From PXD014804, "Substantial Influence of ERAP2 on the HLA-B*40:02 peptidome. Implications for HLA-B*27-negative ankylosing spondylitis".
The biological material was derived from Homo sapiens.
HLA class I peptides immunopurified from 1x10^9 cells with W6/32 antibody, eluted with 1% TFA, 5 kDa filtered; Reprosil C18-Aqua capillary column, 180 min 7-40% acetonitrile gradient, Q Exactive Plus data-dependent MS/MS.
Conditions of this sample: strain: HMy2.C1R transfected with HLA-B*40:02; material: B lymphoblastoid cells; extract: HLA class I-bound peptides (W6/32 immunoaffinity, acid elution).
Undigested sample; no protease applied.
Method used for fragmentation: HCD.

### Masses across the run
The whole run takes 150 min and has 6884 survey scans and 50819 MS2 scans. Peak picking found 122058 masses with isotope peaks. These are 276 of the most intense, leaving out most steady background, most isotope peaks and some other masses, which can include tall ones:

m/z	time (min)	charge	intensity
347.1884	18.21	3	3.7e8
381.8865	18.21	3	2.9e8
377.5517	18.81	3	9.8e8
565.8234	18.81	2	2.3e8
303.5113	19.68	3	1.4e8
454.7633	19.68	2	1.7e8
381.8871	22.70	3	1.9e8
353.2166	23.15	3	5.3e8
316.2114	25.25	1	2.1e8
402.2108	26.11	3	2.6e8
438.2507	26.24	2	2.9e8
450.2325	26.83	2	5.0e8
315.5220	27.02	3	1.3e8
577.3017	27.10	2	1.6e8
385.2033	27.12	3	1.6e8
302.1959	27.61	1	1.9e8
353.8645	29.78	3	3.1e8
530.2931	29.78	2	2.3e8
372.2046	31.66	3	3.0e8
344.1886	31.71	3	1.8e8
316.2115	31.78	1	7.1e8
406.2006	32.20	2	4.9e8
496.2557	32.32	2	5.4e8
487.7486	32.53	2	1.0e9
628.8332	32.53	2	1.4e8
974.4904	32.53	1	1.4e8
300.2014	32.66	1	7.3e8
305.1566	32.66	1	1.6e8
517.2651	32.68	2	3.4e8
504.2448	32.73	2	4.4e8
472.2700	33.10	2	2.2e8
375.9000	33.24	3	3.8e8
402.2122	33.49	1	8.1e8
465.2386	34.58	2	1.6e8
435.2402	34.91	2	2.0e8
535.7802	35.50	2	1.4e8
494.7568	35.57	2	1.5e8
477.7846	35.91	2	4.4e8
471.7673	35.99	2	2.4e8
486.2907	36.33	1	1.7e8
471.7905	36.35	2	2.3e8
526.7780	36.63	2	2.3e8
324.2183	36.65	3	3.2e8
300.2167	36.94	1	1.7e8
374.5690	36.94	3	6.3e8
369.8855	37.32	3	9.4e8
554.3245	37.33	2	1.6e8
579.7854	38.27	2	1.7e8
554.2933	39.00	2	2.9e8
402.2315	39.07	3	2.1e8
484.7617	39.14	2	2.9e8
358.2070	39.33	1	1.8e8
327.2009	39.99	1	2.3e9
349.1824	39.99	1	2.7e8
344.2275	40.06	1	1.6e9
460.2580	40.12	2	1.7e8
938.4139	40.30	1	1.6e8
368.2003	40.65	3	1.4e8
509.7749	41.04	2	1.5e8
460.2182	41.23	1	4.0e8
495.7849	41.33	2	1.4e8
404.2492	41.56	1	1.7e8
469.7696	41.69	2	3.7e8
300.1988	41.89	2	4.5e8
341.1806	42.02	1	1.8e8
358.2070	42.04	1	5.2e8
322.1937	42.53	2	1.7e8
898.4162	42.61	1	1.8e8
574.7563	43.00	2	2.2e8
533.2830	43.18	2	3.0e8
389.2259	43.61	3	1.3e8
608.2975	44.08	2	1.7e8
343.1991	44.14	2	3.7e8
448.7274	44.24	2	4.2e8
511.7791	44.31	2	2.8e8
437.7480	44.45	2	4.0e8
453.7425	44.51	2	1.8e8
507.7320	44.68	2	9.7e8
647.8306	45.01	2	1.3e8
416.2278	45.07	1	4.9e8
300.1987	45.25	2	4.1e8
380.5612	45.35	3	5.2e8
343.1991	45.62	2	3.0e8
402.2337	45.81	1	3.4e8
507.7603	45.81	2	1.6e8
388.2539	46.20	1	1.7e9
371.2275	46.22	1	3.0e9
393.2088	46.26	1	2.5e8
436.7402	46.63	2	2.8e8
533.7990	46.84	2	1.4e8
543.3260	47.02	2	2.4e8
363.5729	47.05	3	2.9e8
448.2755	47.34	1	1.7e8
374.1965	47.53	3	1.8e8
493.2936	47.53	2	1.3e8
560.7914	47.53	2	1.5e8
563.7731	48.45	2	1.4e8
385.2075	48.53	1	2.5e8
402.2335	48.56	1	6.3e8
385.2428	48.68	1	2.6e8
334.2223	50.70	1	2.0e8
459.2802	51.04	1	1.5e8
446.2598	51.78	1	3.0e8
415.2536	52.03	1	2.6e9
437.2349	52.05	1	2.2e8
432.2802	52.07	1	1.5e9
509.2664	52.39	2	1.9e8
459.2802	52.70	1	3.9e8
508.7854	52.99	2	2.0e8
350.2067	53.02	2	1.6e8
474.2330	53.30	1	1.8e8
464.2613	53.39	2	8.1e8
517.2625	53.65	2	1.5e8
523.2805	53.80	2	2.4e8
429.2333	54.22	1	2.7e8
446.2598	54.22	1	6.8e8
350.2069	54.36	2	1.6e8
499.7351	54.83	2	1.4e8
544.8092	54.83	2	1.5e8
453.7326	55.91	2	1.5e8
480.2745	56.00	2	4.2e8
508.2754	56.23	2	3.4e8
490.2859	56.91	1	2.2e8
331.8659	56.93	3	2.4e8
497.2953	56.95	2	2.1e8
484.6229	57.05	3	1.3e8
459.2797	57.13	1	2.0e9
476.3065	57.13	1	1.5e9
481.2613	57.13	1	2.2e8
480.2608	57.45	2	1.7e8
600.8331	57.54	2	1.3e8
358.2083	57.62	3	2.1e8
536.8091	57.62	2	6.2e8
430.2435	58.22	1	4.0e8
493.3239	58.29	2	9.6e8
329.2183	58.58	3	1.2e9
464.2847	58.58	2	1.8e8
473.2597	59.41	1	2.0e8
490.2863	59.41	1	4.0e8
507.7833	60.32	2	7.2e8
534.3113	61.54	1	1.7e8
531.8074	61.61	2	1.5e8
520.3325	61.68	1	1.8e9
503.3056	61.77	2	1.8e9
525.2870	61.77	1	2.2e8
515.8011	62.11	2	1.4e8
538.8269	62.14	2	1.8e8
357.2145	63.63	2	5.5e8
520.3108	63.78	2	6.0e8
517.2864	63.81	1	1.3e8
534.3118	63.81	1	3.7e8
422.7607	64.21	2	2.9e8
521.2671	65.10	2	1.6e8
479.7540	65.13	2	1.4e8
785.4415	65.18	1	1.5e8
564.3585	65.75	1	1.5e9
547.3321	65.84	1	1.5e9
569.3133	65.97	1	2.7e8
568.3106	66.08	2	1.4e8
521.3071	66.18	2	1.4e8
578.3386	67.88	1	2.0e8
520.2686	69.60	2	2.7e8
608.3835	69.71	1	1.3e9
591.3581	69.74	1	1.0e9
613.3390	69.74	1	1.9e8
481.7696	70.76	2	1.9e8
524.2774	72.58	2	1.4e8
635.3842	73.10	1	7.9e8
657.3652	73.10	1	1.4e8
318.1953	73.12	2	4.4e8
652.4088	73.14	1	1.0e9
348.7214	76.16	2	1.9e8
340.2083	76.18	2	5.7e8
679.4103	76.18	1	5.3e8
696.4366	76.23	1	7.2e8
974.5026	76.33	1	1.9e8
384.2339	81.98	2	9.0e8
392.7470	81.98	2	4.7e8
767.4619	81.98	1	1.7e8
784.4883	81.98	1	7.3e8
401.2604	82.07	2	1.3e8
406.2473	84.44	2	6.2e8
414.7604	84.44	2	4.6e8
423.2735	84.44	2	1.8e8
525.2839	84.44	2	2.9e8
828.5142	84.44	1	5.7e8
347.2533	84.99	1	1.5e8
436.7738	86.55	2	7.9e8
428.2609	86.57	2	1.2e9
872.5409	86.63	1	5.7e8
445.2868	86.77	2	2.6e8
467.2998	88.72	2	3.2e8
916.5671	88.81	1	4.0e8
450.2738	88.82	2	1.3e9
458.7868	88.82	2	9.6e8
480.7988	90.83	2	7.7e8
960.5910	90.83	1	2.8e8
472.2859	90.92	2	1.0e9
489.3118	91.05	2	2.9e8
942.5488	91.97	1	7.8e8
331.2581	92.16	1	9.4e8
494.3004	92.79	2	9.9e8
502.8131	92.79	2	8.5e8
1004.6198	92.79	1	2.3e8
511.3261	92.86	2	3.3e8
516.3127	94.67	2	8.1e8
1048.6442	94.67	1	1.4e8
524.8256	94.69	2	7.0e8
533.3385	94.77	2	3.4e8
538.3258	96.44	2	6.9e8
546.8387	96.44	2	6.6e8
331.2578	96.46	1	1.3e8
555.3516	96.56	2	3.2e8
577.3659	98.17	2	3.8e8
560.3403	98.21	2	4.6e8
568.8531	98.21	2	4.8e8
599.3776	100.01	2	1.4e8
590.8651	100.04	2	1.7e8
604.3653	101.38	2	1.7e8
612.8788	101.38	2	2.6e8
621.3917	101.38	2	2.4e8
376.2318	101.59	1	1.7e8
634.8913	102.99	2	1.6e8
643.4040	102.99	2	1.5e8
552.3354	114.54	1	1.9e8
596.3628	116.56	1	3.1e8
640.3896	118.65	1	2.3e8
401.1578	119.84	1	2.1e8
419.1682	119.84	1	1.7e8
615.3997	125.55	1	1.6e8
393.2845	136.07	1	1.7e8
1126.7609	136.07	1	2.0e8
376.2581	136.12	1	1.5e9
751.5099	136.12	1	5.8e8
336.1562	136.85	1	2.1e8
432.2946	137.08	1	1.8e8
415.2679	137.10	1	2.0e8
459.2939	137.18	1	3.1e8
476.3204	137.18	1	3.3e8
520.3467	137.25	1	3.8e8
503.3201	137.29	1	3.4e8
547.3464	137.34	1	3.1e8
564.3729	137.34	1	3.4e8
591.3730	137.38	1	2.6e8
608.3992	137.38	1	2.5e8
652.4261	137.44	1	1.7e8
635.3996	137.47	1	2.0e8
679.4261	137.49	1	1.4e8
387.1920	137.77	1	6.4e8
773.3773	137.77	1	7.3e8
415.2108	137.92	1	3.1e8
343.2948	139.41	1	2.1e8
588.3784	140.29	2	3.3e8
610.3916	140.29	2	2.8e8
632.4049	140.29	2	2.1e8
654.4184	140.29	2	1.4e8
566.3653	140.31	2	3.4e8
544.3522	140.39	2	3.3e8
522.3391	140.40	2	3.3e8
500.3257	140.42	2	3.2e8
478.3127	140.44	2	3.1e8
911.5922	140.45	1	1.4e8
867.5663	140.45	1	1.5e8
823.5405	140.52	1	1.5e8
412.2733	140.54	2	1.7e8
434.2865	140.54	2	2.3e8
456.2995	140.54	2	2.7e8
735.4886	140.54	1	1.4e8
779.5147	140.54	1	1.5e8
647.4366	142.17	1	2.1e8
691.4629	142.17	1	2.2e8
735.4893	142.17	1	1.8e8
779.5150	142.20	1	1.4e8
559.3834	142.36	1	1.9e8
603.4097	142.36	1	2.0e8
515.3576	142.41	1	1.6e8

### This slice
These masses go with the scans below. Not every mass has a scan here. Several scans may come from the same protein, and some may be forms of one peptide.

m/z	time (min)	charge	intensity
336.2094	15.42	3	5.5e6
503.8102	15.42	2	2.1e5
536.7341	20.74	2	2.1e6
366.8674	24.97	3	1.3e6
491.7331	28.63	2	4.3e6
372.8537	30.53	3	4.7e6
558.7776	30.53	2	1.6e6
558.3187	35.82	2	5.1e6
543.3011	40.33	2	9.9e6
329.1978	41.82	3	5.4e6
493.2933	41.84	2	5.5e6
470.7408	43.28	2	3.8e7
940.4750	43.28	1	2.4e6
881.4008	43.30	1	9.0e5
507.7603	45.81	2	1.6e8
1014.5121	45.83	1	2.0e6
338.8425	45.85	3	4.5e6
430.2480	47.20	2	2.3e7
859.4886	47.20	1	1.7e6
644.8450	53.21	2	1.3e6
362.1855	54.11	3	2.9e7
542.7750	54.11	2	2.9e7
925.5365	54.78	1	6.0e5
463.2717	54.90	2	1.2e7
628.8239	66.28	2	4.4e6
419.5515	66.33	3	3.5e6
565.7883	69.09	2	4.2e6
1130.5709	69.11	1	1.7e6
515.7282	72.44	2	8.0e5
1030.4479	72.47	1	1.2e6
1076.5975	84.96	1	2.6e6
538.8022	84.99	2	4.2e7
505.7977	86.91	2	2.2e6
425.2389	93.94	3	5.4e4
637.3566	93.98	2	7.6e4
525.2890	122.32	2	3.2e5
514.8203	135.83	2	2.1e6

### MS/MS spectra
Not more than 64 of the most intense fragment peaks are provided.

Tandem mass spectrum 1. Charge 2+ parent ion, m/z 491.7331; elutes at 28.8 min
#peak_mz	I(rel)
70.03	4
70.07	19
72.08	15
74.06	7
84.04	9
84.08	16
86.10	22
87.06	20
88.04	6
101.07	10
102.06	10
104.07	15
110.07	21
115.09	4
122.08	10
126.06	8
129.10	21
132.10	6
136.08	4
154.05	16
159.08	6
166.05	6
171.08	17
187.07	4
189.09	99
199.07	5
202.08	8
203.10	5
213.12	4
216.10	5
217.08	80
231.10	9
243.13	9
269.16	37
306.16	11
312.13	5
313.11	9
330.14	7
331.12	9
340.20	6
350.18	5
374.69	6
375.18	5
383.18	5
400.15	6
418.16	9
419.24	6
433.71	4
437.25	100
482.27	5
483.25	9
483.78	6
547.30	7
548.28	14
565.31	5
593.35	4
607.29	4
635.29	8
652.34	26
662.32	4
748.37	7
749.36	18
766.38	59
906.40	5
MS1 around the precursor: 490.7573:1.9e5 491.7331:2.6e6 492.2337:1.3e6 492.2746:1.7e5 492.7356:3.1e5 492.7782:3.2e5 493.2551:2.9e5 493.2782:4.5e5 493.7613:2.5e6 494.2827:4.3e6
Marked peaks: 132.10 is y1 +L | 269.16 is y2 +H | 340.20 is y3 +A | 437.25 is y4 +P | 565.31 is y5 +Q | 652.34 is y6 +S | 766.38 is y7 +N | 217.08 is b2 +SE | 331.12 is b3 +N | 418.16 is b4 +S | 419.24 is y4-H2O | 548.28 is y5-NH3 | 748.37 is y7-H2O | 749.36 is y7-NH3 | 374.69 is y7-H2O 2+ | 375.18 is y7-NH3 2+ | 199.07 is b2-H2O | 313.11 is b3-H2O | 400.15 is b4-H2O | 189.09 is a2 | 202.08 is int. NS | 216.10 is int. SQ | 306.16 is int. PAH | 312.13 is int. NSQ-H2O | 330.14 is int. NSQ | 70.07 is immonium P | 84.04 is immonium E-H2O | 86.10 is immonium L/I | 87.06 is immonium N | 101.07 is immonium Q | 102.06 is immonium E | 110.07 is immonium H
Match: SENSQPAHL
ID confidence: very strong, 99%
Not ruled out: -
Protein: Probable E3 ubiquitin-protein ligase HERC1 (HERC1, Q15751)

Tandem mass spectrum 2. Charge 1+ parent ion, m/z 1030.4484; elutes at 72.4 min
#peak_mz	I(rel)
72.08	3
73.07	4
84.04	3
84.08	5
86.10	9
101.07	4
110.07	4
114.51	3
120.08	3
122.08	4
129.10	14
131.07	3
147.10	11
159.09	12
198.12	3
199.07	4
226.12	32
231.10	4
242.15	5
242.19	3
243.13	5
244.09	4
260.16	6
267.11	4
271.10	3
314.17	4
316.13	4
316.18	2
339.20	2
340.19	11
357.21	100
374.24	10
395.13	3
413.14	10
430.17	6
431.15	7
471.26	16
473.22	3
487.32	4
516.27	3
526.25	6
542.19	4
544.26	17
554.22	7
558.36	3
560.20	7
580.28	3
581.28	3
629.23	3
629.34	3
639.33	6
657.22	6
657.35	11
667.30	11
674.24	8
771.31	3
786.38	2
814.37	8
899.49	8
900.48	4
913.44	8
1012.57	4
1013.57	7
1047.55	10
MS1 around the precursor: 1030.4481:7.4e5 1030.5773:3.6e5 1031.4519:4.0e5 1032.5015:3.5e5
Marked peaks: 260.16 is y2 +QL | 357.21 is y3 +P | 471.26 is y4 +N | 786.38 is y6 +WE | 431.15 is b3 +EDW | 560.20 is b4 +E | 674.24 is b5 +N | 242.15 is y2-H2O | 339.20 is y3-H2O | 542.19 is b4-H2O | 657.22 is b5-NH3 | 430.17 is int. WEN | 84.04 is immonium E-H2O | 86.10 is immonium L/I | 101.07 is immonium Q | 159.09 is immonium W
Match: EDWENPQL
ID confidence: very strong, 99%
Not ruled out: -
Protein: G2/mitotic-specific cyclin-B2 (CCNB2, O95067)

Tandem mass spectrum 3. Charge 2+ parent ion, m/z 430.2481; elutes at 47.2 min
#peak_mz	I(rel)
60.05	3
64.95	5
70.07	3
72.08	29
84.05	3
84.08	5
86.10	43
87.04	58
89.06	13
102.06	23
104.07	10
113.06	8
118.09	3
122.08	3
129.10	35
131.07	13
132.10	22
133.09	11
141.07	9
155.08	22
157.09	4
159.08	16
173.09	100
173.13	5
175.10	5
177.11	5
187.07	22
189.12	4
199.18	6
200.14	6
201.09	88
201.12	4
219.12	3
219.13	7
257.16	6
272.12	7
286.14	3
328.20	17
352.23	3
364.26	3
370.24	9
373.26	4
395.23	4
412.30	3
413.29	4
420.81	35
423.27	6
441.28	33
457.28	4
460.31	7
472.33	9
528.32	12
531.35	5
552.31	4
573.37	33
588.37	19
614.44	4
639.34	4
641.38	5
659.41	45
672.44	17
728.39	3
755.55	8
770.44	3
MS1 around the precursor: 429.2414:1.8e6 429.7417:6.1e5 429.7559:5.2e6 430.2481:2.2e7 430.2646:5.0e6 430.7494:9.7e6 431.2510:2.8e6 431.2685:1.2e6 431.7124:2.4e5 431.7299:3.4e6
Marked peaks: 132.10 is y1 +I | 219.13 is y2 +S | 460.31 is y4 +KI | 531.35 is y5 +A | 588.37 is y6 +G | 659.41 is y7 +A | 201.09 is b2 +AE | 272.12 is b3 +A | 728.39 is b8 | 201.12 is y2-H2O | 770.44 is y8-H2O | 173.09 is a2 | 257.16 is int. GAK | 328.20 is int. AGAK | 370.24 is int. GAKI | 60.05 is immonium S | 84.05 is immonium E-H2O | 84.08 is immonium K-NH3 | 86.10 is immonium L/I | 102.06 is immonium E
Match: AEAGAKISI
ID confidence: very strong, 99%
Not ruled out: -
Protein: DNA dC->dU-editing enzyme APOBEC-3G (APOBEC3G, Q9HC16)

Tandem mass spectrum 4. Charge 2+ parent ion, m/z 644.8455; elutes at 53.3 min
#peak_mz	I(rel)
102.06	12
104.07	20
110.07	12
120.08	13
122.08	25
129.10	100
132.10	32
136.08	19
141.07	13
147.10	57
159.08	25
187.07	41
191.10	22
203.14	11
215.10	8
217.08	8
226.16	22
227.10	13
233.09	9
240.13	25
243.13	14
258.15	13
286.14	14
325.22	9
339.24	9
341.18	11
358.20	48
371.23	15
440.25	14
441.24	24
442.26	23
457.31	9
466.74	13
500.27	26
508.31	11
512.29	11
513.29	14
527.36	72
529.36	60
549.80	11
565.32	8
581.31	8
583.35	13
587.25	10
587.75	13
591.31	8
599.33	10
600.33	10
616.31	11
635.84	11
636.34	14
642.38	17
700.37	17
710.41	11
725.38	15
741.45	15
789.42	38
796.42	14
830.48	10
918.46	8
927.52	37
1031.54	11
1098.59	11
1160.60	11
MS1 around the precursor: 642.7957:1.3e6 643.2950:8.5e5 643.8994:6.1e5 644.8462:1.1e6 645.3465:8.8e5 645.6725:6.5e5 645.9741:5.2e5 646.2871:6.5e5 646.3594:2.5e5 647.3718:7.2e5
Marked peaks: 191.10 is y2 +TA | 789.42 is y7 | 918.46 is y8 +E | 1031.54 is y9 +L | 1160.60 is y10 +E | 258.15 is b2 +KE | 371.23 is b3 +L | 500.27 is b4 +E | 710.41 is b6 +PL | 1098.59 is b9 +KEM | 549.80 is b9 2+ | 600.33 is b10 2+ +T | 240.13 is b2-H2O | 591.31 is b10-H2O 2+ | 635.84 is precursor-H2O 2+ | 636.34 is precursor-NH3 2+ | 102.06 is immonium E
Match: KELEPLKEMTA
ID confidence: very strong, 99%
Not ruled out: -
Protein: MOB kinase activator 3A (MOB3A, Q96BX8)

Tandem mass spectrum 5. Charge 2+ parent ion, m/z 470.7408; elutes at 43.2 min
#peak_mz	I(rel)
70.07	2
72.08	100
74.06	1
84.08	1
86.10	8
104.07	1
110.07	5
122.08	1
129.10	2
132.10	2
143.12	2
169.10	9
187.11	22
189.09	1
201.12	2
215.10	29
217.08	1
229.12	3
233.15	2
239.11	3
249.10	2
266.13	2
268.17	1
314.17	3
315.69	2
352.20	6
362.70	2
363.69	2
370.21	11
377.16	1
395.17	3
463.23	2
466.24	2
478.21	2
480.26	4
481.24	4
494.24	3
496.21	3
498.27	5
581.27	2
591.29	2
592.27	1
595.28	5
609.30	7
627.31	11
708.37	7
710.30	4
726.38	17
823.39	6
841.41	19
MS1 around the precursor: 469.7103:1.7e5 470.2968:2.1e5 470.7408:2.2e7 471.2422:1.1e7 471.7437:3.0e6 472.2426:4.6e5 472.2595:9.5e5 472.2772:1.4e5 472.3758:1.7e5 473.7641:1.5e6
Marked peaks: 132.10 is y1 +L | 233.15 is y2 +T | 370.21 is y3 +H | 498.27 is y4 +Q | 627.31 is y5 +E | 726.38 is y6 +V | 363.69 is y6 2+ | 841.41 is y7 +D | 215.10 is b2 +VD | 314.17 is b3 +V | 352.20 is y3-H2O | 480.26 is y4-H2O | 481.24 is y4-NH3 | 609.30 is y5-H2O | 708.37 is y6-H2O | 823.39 is y7-H2O | 187.11 is a2 | 201.12 is int. VE-CO | 229.12 is int. VE | 239.11 is int. HT | 266.13 is int. QH | 377.16 is int. EQH-H2O | 395.17 is int. EQH | 494.24 is int. VEQH | 496.21 is int. EQHT | 72.08 is immonium V | 74.06 is immonium T | 86.10 is immonium L/I | 110.07 is immonium H
Match: VDVEQHTL
ID confidence: very strong, 99%
Not ruled out: -
Protein: G2/mitotic-specific cyclin-B2 (CCNB2, O95067) (or a close relative)

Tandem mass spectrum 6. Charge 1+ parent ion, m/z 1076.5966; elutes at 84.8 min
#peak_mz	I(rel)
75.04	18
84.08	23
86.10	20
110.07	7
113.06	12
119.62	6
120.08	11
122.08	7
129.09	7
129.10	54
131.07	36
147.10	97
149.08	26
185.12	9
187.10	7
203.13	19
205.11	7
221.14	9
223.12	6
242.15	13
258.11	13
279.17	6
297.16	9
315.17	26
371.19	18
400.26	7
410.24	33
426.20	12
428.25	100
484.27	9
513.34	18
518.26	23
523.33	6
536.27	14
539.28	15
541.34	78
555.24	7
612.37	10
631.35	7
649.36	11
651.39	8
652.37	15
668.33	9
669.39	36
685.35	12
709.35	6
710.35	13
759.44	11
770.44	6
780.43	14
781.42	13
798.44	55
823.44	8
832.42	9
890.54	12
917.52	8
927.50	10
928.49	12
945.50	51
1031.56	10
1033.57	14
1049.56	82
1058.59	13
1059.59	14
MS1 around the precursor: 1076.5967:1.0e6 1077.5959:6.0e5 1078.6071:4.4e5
Marked peaks: 279.17 is y2 +FL | 536.27 is y4 +QE | 649.36 is y5 +I | 890.54 is y7 +KI | 315.17 is b3 +GEK | 428.25 is b4 +I | 541.34 is b5 +I | 669.39 is b6 +Q | 798.44 is b7 +E | 945.50 is b8 +F | 518.26 is y4-H2O | 631.35 is y5-H2O | 410.24 is b4-H2O | 523.33 is b5-H2O | 651.39 is b6-H2O | 652.37 is b6-NH3 | 780.43 is b7-H2O | 781.42 is b7-NH3 | 927.50 is b8-H2O | 400.26 is a4 | 513.34 is a5 | 770.44 is a7 | 917.52 is a8 | 1058.59 is precursor-H2O | 242.15 is int. IQ | 258.11 is int. QE | 371.19 is int. IQE | 484.27 is int. IIQE | 84.08 is immonium K-NH3 | 86.10 is immonium L/I | 120.08 is immonium F | 1059.59 is precursor-H2O M+1
Match: GEKIIQEFL
ID confidence: very strong, 99%
Not ruled out: -
Protein: DNA mismatch repair protein Msh2 (MSH2, P43246)

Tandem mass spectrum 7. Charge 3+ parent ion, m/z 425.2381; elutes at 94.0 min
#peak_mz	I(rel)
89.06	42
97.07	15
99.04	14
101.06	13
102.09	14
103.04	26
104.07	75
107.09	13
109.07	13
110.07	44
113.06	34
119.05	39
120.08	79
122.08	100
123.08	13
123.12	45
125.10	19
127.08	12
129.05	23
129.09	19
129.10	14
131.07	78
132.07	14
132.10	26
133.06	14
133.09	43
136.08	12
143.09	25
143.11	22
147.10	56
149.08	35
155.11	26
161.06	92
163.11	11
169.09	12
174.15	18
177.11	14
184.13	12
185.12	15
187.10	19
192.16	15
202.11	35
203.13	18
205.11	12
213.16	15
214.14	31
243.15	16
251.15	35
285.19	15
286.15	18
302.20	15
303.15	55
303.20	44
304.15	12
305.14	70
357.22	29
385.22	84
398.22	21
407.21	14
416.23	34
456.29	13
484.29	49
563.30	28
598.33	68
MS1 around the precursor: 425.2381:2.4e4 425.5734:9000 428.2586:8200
Marked peaks: 303.15 is y2 +HF | 416.23 is y3 +L | 563.30 is y4 +F | 286.15 is b2 +RE | 385.22 is b3 +V | 484.29 is b4 +V | 598.33 is b5 +N | 398.22 is y3-H2O | 357.22 is a3 | 456.29 is a4 | 110.07 is immonium H | 120.08 is immonium F
Match: REVVNLFLHF
ID confidence: very strong, 99%
Not ruled out: -
Protein: BTB/POZ domain-containing protein 1 (BTBD1, Q9H0C5)

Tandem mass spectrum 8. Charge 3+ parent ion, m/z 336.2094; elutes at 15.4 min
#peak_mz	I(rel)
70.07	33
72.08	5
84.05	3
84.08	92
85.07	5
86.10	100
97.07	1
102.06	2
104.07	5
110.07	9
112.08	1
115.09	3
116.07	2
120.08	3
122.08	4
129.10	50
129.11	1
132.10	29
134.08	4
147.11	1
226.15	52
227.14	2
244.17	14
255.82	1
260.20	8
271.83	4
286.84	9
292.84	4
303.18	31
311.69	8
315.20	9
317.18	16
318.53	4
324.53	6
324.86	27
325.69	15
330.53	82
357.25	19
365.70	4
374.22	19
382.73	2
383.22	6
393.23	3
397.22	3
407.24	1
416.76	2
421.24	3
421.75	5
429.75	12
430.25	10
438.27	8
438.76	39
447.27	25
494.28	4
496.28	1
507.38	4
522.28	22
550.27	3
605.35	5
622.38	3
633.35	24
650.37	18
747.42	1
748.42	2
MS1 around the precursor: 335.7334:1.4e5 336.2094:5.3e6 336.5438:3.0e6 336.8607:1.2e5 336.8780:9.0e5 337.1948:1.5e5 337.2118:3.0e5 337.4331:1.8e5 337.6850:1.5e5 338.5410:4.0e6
Marked peaks: 132.10 is y1 +L | 260.20 is y2 +K | 357.25 is y3 +P | 650.37 is b5 | 325.69 is b5 2+ | 747.42 is b6 +P | 374.22 is b6 2+ | 438.27 is b7 2+ +K | 397.22 is b3-NH3 | 496.28 is b4-NH3 | 633.35 is b5-NH3 | 317.18 is b5-NH3 2+ | 365.70 is b6-NH3 2+ | 429.75 is b7-NH3 2+ | 622.38 is a5 | 330.53 is precursor-NH3 3+ | 226.15 is int. PK | 393.23 is int. RVH | 522.28 is int. ERVH | 70.07 is immonium P | 72.08 is immonium V | 84.05 is immonium E-H2O | 84.08 is immonium K-NH3 | 86.10 is immonium L/I | 102.06 is immonium E | 110.07 is immonium H | 129.11 is immonium R
Match: KERVHPKL
ID confidence: strong, 90%
Not ruled out: -
Protein: DNA replication licensing factor MCM2 (MCM2, P49736)

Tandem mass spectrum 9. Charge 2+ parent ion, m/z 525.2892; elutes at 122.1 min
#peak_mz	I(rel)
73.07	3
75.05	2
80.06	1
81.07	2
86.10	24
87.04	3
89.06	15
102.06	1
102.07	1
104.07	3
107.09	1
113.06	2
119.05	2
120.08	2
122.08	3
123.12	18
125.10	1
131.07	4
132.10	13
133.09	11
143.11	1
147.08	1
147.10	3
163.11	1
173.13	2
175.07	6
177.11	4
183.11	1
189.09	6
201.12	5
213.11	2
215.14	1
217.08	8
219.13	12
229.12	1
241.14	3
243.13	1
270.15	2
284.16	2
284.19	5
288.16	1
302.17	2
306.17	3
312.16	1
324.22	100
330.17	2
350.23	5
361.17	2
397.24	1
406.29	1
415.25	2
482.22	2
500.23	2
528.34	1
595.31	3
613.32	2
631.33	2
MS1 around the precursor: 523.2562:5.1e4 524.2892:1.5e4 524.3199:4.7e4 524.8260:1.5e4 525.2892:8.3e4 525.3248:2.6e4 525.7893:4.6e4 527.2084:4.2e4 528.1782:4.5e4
Marked peaks: 132.10 is y1 +L | 219.13 is y2 +S | 306.17 is y3 +S | 217.08 is b2 +SE | 330.17 is b3 +L | 631.33 is b6 +STL | 201.12 is y2-H2O | 288.16 is y3-H2O | 312.16 is b3-H2O | 500.23 is b5-H2O | 613.32 is b6-H2O | 189.09 is a2 | 302.17 is a3 | 415.25 is int. LSTL | 86.10 is immonium L/I | 102.06 is immonium E
Match: SELSTLLSSL
ID confidence: very strong, 99%
Not ruled out: -
Protein: Nucleoporin NUP188 (NUP188, Q5SRE5)

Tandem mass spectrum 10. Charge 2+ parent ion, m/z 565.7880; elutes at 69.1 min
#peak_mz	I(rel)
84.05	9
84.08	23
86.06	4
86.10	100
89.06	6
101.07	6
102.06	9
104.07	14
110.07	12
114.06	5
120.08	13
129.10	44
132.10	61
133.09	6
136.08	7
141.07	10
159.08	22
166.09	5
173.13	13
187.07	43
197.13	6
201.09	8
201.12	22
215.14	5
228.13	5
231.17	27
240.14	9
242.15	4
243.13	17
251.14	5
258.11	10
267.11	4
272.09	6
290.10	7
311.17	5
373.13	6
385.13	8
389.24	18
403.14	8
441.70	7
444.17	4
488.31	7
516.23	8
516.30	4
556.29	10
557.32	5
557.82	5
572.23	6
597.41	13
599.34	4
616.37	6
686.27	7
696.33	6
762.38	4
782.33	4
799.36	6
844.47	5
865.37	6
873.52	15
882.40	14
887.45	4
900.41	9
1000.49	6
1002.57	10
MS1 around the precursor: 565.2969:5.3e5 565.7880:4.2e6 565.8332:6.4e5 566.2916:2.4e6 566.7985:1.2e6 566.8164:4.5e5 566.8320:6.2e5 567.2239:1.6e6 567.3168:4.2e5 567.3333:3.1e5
Marked peaks: 132.10 is y1 +L | 231.17 is y2 +V | 187.07 is b2 +GE | 258.11 is b3 +A | 373.13 is b4 +D | 444.17 is b5 +A | 572.23 is b6 +Q | 686.27 is b7 +N | 799.36 is b8 +I | 900.41 is b9 +T | 782.33 is b8-NH3 | 882.40 is b9-H2O | 159.08 is a2 | 173.13 is int. TV-CO | 197.13 is int. IT-H2O | 201.09 is int. EA | 201.12 is int. TV | 215.14 is int. IT | 228.13 is int. NI | 84.05 is immonium E-H2O | 86.10 is immonium L/I | 101.07 is immonium Q | 102.06 is immonium E
Match: GEADAQNITVL
ID confidence: very strong, 99%
Not ruled out: -
Protein: Probable E3 ubiquitin-protein ligase HERC1 (HERC1, Q15751)

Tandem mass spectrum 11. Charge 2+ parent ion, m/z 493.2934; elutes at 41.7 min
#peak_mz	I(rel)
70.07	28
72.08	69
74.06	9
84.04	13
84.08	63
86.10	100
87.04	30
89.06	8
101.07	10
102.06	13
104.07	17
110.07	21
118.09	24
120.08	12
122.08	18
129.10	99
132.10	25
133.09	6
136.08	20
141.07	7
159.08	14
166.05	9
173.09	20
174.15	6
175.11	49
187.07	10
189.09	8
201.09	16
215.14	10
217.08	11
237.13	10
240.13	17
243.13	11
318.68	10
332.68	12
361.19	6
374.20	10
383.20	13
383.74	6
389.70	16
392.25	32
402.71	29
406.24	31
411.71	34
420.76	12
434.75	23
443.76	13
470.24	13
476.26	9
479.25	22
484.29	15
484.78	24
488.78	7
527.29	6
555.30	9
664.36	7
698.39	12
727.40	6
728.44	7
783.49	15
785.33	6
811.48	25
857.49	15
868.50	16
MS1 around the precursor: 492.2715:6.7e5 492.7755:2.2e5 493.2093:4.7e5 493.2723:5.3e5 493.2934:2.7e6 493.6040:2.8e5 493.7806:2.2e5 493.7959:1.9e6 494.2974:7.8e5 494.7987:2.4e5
Marked peaks: 118.09 is y1 +V | 175.11 is y2 +G | 728.44 is y8 | 857.49 is y9 +E | 698.39 is b7 | 811.48 is b8 +L | 406.24 is b8 2+ | 868.50 is b9 +G | 434.75 is b9 2+ | 240.13 is b2-H2O | 783.49 is a8 | 484.29 is precursor-H2O 2+ | 484.78 is precursor-NH3 2+ | 72.08 is immonium V | 84.04 is immonium E-H2O | 84.08 is immonium K-NH3 | 86.10 is immonium L/I | 102.06 is immonium E
Match: KERLGGGLGV
ID confidence: very strong, 99%
Not ruled out: -
Protein: Mediator of RNA polymerase II transcription subunit 4 (MED4, Q9NPJ6)

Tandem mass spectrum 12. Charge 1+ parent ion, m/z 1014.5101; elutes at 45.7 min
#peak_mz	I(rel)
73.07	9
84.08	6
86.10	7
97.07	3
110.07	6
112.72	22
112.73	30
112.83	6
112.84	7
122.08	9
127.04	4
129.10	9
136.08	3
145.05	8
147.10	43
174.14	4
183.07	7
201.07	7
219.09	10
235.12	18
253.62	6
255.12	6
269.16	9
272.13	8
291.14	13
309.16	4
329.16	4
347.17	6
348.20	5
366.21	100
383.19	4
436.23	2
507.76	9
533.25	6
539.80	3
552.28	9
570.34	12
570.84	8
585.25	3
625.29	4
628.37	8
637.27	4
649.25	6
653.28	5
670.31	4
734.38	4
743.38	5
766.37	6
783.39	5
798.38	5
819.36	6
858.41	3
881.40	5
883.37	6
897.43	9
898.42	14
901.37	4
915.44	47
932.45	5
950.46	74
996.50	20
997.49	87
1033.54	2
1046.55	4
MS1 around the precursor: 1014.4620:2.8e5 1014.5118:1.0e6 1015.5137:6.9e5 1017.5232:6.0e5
Marked peaks: 743.38 is y6 | 858.41 is y7 +D | 272.13 is b2 +RD | 533.25 is b4 +FN | 670.31 is b5 +H | 783.39 is b6 +I | 897.43 is b7 +N | 653.28 is b5-NH3 | 766.37 is b6-NH3 | 996.50 is precursor-H2O | 997.49 is precursor-NH3 | 86.10 is immonium L/I | 110.07 is immonium H
Match: RDFNHINV
ID confidence: very strong, 99%
Not ruled out: -
Protein: Large ribosomal subunit protein uL6 (RPL9, P32969)
Another precursor seems to contribute: SEVM[Oxidation]GEPHL [z=1] - 269.16 is y2 | 366.21 is y3 | 552.28 is y5 | 649.25 is b6 | 798.38 is y7

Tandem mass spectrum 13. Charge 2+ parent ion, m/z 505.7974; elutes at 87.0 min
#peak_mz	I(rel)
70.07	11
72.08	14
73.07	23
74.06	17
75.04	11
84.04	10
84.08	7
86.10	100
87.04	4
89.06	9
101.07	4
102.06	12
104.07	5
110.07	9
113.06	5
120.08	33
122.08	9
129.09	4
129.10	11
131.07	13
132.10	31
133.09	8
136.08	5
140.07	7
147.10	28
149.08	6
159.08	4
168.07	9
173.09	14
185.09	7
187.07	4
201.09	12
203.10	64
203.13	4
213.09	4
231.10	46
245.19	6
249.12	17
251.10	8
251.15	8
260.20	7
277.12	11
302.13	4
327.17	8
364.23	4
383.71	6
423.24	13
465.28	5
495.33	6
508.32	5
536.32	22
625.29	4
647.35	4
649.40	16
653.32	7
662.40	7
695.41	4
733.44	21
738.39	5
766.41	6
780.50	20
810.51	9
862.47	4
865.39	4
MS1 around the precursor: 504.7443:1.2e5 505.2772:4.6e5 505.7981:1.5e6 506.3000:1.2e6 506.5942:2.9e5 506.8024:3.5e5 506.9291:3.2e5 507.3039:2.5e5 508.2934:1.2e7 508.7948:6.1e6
Marked peaks: 132.10 is y1 +L | 245.19 is y2 +L | 495.33 is y4 +HL | 780.50 is y7 +ATL | 231.10 is b2 +TE | 302.13 is b3 +A | 653.32 is b6 +TLH | 327.17 is b6 2+ | 766.41 is b7 +L | 383.71 is b7 2+ | 213.09 is b2-H2O | 74.06 is a1 | 203.10 is a2 | 173.09 is int. AT | 201.09 is int. EA | 251.15 is int. LH | 364.23 is int. LHL | 423.24 is int. ATLH | 465.28 is int. TLHL | 84.04 is immonium E-H2O | 86.10 is immonium L/I | 102.06 is immonium E | 110.07 is immonium H
Match: TEATLHLLL
ID confidence: very strong, 99%
Not ruled out: -
Protein: Nucleoporin NUP188 (NUP188, Q5SRE5)

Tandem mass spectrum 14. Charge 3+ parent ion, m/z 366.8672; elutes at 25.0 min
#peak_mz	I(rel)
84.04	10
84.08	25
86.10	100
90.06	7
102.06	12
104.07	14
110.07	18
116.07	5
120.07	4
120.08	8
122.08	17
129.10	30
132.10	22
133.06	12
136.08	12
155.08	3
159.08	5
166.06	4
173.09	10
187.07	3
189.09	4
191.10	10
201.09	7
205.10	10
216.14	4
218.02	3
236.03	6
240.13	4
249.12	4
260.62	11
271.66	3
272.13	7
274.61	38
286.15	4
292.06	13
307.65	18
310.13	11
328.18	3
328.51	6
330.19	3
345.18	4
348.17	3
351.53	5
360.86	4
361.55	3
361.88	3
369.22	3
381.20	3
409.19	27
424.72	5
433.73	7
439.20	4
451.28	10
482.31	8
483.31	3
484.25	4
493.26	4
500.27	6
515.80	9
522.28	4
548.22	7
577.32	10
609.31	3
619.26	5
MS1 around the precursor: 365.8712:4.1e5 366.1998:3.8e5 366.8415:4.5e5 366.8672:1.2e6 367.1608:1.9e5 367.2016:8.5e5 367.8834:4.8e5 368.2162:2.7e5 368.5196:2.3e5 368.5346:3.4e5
Marked peaks: 132.10 is y1 +L | 577.32 is y5 | 272.13 is b2 +RD | 409.19 is b3 +H | 205.10 is b3 2+ | 522.28 is b4 +I | 609.31 is b5 +S | 433.73 is b7 2+ +KE | 484.25 is b8 2+ +T | 424.72 is b7-H2O 2+ | 381.20 is a3 | 360.86 is precursor-H2O 3+ | 345.18 is int. SKE | 84.04 is immonium E-H2O | 84.08 is immonium K-NH3 | 86.10 is immonium L/I | 102.06 is immonium E | 110.07 is immonium H
Match: RDHISKETL
ID confidence: very strong, 99%
Not ruled out: -
Protein: Oxidoreductase NAD-binding domain-containing protein 1 (OXNAD1, Q96HP4)

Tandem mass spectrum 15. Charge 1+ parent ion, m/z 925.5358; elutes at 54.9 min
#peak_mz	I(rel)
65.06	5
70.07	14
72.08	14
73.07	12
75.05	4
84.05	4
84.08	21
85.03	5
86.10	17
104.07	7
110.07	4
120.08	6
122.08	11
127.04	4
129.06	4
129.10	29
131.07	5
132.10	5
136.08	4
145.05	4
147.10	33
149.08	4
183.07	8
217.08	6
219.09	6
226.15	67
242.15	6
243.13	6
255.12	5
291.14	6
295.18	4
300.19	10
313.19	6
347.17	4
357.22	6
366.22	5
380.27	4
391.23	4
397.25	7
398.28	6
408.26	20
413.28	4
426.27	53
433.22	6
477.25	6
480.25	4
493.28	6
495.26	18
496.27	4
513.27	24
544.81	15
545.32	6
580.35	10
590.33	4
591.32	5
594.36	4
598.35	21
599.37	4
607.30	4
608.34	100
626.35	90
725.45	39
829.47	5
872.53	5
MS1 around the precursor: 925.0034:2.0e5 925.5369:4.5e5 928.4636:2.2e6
Marked peaks: 132.10 is y1 +L | 300.19 is y3 +PA | 413.28 is y4 +I | 725.45 is y7 +PKS | 513.27 is b5 | 626.35 is b6 +I | 495.26 is b5-H2O | 608.34 is b6-H2O | 598.35 is a6 | 295.18 is int. PKS-H2O | 313.19 is int. PKS | 426.27 is int. PKSI | 594.36 is int. PKSIPA | 70.07 is immonium P | 84.05 is immonium E-H2O | 84.08 is immonium K-NH3 | 86.10 is immonium L/I
Match: AEPKSIPAL
ID confidence: weak, 45%
Not ruled out: IQAAELPAL [weak, 40%]; LAQAELPAI [very weak, 10%]
More than one peptide fits the precursor and some of the fragments.
Protein: Chromosome alignment-maintaining phosphoprotein 1 (CHAMP1, Q96JM3), if the peptide is right

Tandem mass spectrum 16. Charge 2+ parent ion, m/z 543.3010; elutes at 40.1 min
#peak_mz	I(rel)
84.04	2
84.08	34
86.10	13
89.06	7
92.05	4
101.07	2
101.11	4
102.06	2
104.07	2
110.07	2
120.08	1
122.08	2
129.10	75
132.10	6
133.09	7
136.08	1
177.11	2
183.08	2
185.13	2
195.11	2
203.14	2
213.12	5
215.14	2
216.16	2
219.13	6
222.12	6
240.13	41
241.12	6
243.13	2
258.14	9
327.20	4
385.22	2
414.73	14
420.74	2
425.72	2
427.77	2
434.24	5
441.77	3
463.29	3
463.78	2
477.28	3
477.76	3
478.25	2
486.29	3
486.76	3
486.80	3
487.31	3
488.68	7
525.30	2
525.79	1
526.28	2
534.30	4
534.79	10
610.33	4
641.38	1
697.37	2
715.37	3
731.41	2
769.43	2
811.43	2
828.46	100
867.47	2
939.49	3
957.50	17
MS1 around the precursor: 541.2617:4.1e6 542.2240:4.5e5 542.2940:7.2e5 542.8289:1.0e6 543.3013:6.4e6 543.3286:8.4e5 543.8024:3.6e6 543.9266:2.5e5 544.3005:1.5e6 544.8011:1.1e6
Marked peaks: 132.10 is y1 +L | 219.13 is y2 +S | 731.41 is y6 | 828.46 is y7 +P | 414.73 is y7 2+ | 957.50 is y8 +E | 258.14 is b2 +KE | 867.47 is b7 | 434.24 is b7 2+ | 477.76 is b8 2+ +S | 811.43 is y7-NH3 | 939.49 is y8-H2O | 240.13 is b2-H2O | 241.12 is b2-NH3 | 425.72 is b7-NH3 2+ | 101.11 is a1 | 327.20 is a3 | 534.79 is precursor-NH3 2+ | 215.14 is int. LE-CO | 243.13 is int. LE | 610.33 is int. PNRLE | 697.37 is int. PNRLES | 84.04 is immonium E-H2O | 84.08 is immonium K-NH3 | 86.10 is immonium L/I | 102.06 is immonium E
Match: KEPNRLESL
ID confidence: very strong, 99%
Not ruled out: -
Protein: Kinetochore protein NDC80 homolog (NDC80, O14777)

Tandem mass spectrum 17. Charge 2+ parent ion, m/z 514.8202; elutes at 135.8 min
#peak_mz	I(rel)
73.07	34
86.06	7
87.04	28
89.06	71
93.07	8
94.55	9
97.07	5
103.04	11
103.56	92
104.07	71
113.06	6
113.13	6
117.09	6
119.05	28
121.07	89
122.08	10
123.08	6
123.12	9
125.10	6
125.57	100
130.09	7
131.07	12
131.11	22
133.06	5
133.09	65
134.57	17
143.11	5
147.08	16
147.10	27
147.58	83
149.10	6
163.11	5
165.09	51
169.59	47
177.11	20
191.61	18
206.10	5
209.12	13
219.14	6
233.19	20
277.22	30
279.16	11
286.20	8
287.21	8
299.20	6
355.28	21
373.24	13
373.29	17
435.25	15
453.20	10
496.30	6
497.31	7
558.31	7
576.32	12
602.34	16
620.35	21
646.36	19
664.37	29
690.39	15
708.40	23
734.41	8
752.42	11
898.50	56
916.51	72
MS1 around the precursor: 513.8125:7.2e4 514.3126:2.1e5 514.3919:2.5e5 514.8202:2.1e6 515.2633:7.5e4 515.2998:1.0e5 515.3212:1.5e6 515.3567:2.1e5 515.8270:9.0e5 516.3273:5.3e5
Marked peaks: none made
Match: unidentified

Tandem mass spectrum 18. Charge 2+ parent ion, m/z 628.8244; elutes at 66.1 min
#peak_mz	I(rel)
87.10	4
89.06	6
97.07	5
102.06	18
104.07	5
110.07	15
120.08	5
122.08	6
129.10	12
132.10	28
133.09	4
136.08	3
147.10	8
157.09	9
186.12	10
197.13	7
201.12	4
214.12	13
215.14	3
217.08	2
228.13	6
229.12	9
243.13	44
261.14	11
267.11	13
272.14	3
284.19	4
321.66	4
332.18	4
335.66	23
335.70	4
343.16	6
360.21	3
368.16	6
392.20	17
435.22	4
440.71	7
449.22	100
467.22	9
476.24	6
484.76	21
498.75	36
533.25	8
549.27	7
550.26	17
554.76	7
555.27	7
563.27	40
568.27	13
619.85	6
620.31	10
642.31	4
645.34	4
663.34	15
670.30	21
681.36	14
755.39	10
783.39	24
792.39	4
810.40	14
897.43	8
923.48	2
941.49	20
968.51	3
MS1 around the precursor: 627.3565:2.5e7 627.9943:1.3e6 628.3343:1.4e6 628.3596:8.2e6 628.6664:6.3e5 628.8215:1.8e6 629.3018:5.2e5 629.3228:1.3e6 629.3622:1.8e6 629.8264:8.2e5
Compared with scan 12, this peptide measures about 242.13 Da heavier. The peaks in common include that scan's b2, b4, b5, b6 and b7.
Marked peaks: 132.10 is y1 +L | 261.14 is y2 +E | 360.21 is y3 +V | 272.14 is b2 +RD | 533.25 is b4 +FN | 670.30 is b5 +H | 335.66 is b5 2+ | 783.39 is b6 +I | 392.20 is b6 2+ | 897.43 is b7 +N | 449.22 is b7 2+ | 498.75 is b8 2+ +V | 563.27 is b9 2+ +E | 243.13 is y2-H2O | 440.71 is b7-NH3 2+ | 554.76 is b9-NH3 2+ | 642.31 is a5 | 755.39 is a6 | 620.31 is precursor-NH3 2+ | 186.12 is int. NV-CO | 201.12 is int. VE-CO | 214.12 is int. NV | 228.13 is int. IN | 229.12 is int. VE | 343.16 is int. NVE | 102.06 is immonium E | 110.07 is immonium H | 120.08 is immonium F
Match: RDFNHINVEL
ID confidence: very strong, 99%
Not ruled out: -
Protein: Large ribosomal subunit protein uL6 (RPL9, P32969)

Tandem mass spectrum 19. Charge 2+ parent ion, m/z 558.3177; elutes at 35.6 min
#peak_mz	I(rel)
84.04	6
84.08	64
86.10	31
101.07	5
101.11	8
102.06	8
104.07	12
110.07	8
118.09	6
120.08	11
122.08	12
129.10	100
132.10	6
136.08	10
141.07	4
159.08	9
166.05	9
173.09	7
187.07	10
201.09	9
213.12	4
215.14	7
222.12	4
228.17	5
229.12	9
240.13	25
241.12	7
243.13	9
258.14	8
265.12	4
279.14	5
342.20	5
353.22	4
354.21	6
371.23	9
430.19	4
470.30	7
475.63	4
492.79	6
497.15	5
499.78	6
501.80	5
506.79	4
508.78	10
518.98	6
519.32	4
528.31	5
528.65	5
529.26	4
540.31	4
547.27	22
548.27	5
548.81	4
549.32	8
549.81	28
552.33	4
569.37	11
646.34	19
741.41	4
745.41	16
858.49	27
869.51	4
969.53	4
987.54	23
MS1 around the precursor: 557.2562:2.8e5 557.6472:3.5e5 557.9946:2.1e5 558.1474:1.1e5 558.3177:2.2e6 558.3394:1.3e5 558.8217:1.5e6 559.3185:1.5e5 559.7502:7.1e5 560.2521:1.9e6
Marked peaks: 118.09 is y1 +V | 547.27 is y5 | 646.34 is y6 +V | 745.41 is y7 +V | 858.49 is y8 +I | 987.54 is y9 +E | 258.14 is b2 +KE | 371.23 is b3 +I | 470.30 is b4 +V | 569.37 is b5 +V | 869.51 is b8 +KGD | 499.78 is b9 2+ +E | 229.12 is y2-H2O | 529.26 is y5-H2O | 969.53 is y9-H2O | 240.13 is b2-H2O | 241.12 is b2-NH3 | 353.22 is b3-H2O | 552.33 is b5-NH3 | 101.11 is a1 | 549.81 is precursor-NH3 2+ | 215.14 is int. EI-CO | 228.17 is int. VK | 243.13 is int. EI | 342.20 is int. EIV | 430.19 is int. KGDE | 84.04 is immonium E-H2O | 84.08 is immonium K-NH3 | 86.10 is immonium L/I | 102.06 is immonium E
Match: KEIVVKGDEV
ID confidence: very strong, 99%
Not ruled out: -
Protein: Parafibromin (CDC73, Q6P1J9)

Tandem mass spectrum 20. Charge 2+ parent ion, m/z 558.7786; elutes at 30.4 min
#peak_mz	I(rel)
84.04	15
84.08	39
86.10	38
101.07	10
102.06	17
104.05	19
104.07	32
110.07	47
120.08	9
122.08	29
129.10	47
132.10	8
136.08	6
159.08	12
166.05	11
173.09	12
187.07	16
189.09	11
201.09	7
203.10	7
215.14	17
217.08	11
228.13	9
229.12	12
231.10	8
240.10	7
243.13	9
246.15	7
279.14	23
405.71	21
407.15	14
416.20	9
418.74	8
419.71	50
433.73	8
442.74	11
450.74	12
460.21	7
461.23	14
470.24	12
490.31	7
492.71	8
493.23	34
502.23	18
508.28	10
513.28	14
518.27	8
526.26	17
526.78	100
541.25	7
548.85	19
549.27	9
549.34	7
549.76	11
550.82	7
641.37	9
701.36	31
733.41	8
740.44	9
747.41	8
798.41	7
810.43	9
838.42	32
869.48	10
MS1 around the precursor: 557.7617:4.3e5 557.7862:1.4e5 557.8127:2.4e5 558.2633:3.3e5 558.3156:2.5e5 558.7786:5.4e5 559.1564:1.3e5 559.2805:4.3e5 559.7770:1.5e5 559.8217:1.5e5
Marked peaks: 132.10 is y1 +L | 279.14 is y2 +M[Oxidation] | 416.20 is y3 +H | 450.74 is y7 2+ | 217.08 is b2 +SE | 460.21 is b4 +SR | 701.36 is b6 +IQ | 838.42 is b7 +H | 419.71 is b7 2+ | 493.23 is b8 2+ +M[Oxidation] | 215.14 is y2-CH4SO | 418.74 is y7-CH4SO 2+ | 189.09 is a2 | 810.43 is a7 | 526.78 is precursor-CH4SO 2+ | 84.04 is immonium E-H2O | 86.10 is immonium L/I | 101.07 is immonium Q | 102.06 is immonium E | 104.05 is immonium M | 110.07 is immonium H
Match: SESRIQHM[Oxidation]L
ID confidence: very strong, 99%
Not ruled out: -
Protein: Suppressor of fused homolog (SUFU, Q9UMX1)

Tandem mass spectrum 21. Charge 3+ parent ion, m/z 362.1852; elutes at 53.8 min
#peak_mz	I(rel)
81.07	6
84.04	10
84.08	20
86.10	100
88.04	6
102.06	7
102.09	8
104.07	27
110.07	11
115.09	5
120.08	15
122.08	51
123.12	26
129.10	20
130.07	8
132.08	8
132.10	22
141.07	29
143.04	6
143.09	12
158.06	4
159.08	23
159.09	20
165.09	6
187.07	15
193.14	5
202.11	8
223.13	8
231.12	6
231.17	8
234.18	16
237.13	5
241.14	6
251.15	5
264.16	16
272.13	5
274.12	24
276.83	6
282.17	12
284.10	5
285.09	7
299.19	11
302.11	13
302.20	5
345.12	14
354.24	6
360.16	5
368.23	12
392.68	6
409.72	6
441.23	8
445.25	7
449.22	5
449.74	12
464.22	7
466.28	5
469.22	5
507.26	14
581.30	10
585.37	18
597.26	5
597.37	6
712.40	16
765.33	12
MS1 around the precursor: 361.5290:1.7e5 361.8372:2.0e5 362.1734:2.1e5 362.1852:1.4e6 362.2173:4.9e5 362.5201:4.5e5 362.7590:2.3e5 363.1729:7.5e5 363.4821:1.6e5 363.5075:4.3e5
Marked peaks: 132.10 is y1 +L | 231.17 is y2 +V | 368.23 is y3 +H | 597.37 is y5 +TK | 299.19 is y5 2+ | 712.40 is y6 +D | 449.74 is y7 2+ +W | 507.26 is y8 2+ +D | 187.07 is b2 +AD | 441.23 is y7-NH3 2+ | 159.08 is a2 | 466.28 is int. TKHV | 84.08 is immonium K-NH3 | 86.10 is immonium L/I | 88.04 is immonium D | 110.07 is immonium H | 159.09 is immonium W
Match: ADWDTKHVL
ID confidence: very strong, 99%
Not ruled out: -
Protein: Eukaryotic translation initiation factor 3 subunit I (EIF3I, Q13347)

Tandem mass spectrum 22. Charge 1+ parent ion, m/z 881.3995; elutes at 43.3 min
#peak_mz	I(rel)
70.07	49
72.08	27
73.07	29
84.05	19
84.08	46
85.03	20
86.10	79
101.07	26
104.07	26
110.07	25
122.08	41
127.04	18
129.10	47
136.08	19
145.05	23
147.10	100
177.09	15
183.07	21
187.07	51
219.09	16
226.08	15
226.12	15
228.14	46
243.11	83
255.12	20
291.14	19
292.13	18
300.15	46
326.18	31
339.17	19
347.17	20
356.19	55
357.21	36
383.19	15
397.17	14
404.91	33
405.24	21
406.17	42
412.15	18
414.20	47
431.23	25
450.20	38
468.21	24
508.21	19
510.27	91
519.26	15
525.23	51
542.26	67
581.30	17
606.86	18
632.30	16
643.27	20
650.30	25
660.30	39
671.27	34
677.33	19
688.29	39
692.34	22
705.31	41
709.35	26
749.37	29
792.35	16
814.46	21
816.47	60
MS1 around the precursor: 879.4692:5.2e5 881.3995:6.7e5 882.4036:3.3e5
Marked peaks: 177.09 is y2 +SA | 468.21 is y4 +QY | 187.07 is b2 +GE | 300.15 is b3 +L | 414.20 is b4 +N | 542.26 is b5 +Q | 705.31 is b6 +Y | 792.35 is b7 +S | 450.20 is y4-H2O | 677.33 is y6-H2O | 397.17 is b4-NH3 | 525.23 is b5-NH3 | 688.29 is b6-NH3 | 356.19 is int. LNQ | 406.17 is int. NQY | 519.26 is int. LNQY | 84.05 is immonium E-H2O | 86.10 is immonium L/I | 101.07 is immonium Q | 136.08 is immonium Y
Match: GELNQYSA
ID confidence: very strong, 99%
Not ruled out: -
Protein: Eukaryotic translation initiation factor 3 subunit I (EIF3I, Q13347)
Another precursor seems to contribute: GELAPSHGL [z=1] - 326.18 is y3 | 510.27 is y5 | 581.30 is y6 | 692.34 is b7

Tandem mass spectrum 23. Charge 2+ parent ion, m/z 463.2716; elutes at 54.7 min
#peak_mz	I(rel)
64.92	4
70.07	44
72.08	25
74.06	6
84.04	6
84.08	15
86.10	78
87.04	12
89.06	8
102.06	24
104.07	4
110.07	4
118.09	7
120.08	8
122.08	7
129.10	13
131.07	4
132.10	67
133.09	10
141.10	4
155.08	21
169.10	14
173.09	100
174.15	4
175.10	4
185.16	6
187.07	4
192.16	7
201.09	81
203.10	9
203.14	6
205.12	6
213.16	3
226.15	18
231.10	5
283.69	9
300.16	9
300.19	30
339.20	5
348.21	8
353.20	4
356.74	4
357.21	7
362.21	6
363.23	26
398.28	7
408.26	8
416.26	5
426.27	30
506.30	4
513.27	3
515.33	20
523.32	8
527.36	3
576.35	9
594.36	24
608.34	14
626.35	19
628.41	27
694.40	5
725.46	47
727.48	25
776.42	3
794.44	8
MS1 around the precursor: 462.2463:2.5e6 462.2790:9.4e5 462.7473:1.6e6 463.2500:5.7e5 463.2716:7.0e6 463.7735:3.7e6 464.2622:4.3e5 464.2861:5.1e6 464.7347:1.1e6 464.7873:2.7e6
Marked peaks: 132.10 is y1 +L | 203.14 is y2 +A | 300.19 is y3 +P | 725.46 is y7 | 363.23 is y7 2+ | 201.09 is b2 +AE | 513.27 is b5 +PKS | 626.35 is b6 +I | 362.21 is b7 2+ +P | 794.44 is b8 +A | 608.34 is b6-H2O | 353.20 is b7-H2O 2+ | 776.42 is b8-H2O | 173.09 is a2 | 141.10 is int. PA-CO | 169.10 is int. PA | 226.15 is int. PK | 426.27 is int. PKSI | 523.32 is int. PKSIP | 594.36 is int. PKSIPA | 70.07 is immonium P | 84.04 is immonium E-H2O | 84.08 is immonium K-NH3 | 86.10 is immonium L/I | 102.06 is immonium E
Match: AEPKSIPAL
ID confidence: very strong, 99%
Not ruled out: -
Protein: Chromosome alignment-maintaining phosphoprotein 1 (CHAMP1, Q96JM3)

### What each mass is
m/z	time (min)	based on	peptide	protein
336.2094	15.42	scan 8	KERVHPKL	MCM2
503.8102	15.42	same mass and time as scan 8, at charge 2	KERVHPKL	MCM2
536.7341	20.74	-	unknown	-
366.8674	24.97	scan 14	RDHISKETL	OXNAD1
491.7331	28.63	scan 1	SENSQPAHL	HERC1
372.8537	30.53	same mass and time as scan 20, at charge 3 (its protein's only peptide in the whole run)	SESRIQHM[Oxidation]L	SUFU (rests on one peptide)
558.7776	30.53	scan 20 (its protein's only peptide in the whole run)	SESRIQHM[Oxidation]L	SUFU (rests on one peptide)
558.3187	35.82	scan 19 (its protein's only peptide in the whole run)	KEIVVKGDEV	CDC73 (rests on one peptide)
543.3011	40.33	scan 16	KEPNRLESL	NDC80
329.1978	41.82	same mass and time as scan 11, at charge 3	KERLGGGLGV	MED4
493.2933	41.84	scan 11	KERLGGGLGV	MED4
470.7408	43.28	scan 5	VDVEQHTL	CCNB2 (or a close relative)
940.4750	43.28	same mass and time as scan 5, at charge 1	VDVEQHTL	CCNB2 (or a close relative)
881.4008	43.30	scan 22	GELNQYSA	EIF3I
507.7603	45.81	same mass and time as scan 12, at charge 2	RDFNHINV	RPL9
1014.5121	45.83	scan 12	RDFNHINV	RPL9
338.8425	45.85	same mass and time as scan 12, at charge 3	RDFNHINV	RPL9
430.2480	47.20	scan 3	AEAGAKISI	APOBEC3G
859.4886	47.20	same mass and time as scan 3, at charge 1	AEAGAKISI	APOBEC3G
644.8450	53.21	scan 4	KELEPLKEMTA	MOB3A
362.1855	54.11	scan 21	ADWDTKHVL	EIF3I
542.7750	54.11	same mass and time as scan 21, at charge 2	ADWDTKHVL	EIF3I
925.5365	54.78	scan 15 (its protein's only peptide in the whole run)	AEPKSIPAL (only a guess)	CHAMP1, if the peptide is right (rests on one peptide)
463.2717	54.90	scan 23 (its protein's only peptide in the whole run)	AEPKSIPAL	CHAMP1 (rests on one peptide)
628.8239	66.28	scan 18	RDFNHINVEL	RPL9
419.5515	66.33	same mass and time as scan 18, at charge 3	RDFNHINVEL	RPL9
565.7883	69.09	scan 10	GEADAQNITVL	HERC1
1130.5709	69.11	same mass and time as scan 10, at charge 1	GEADAQNITVL	HERC1
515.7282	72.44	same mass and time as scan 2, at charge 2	EDWENPQL	CCNB2
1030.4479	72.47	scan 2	EDWENPQL	CCNB2
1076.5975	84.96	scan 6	GEKIIQEFL	MSH2
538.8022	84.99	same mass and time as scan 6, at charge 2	GEKIIQEFL	MSH2
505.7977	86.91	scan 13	TEATLHLLL	NUP188
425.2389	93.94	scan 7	REVVNLFLHF	BTBD1
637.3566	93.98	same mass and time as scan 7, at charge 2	REVVNLFLHF	BTBD1
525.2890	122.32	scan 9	SELSTLLSSL	NUP188
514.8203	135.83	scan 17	unknown	-

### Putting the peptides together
- Scans 1 and 10: 2 peptides of Probable E3 ubiquitin-protein ligase HERC1 (HERC1, Q15751). These scans cover residues 977-985 and 2778-2788 of its 4861 residues.
- Scans 2 and 5: 2 peptides of G2/mitotic-specific cyclin-B2 (CCNB2, O95067). These scans cover residues 123-130 and 279-286 of its 398 residues. 1 of the peptides could also come from a close relative.
- Scans 9 and 13: 2 peptides of Nucleoporin NUP188 (NUP188, Q5SRE5). These scans cover residues 1333-1341 and 1689-1698 of its 1749 residues.
- Scans 12 and 18: 2 peptides of Large ribosomal subunit protein uL6 (RPL9, P32969). These scans cover residues 36-45 of its 192 residues.
- Scans 21 and 22: 2 peptides of Eukaryotic translation initiation factor 3 subunit I (EIF3I, Q13347). These scans cover residues 60-68 and 168-175 of its 325 residues.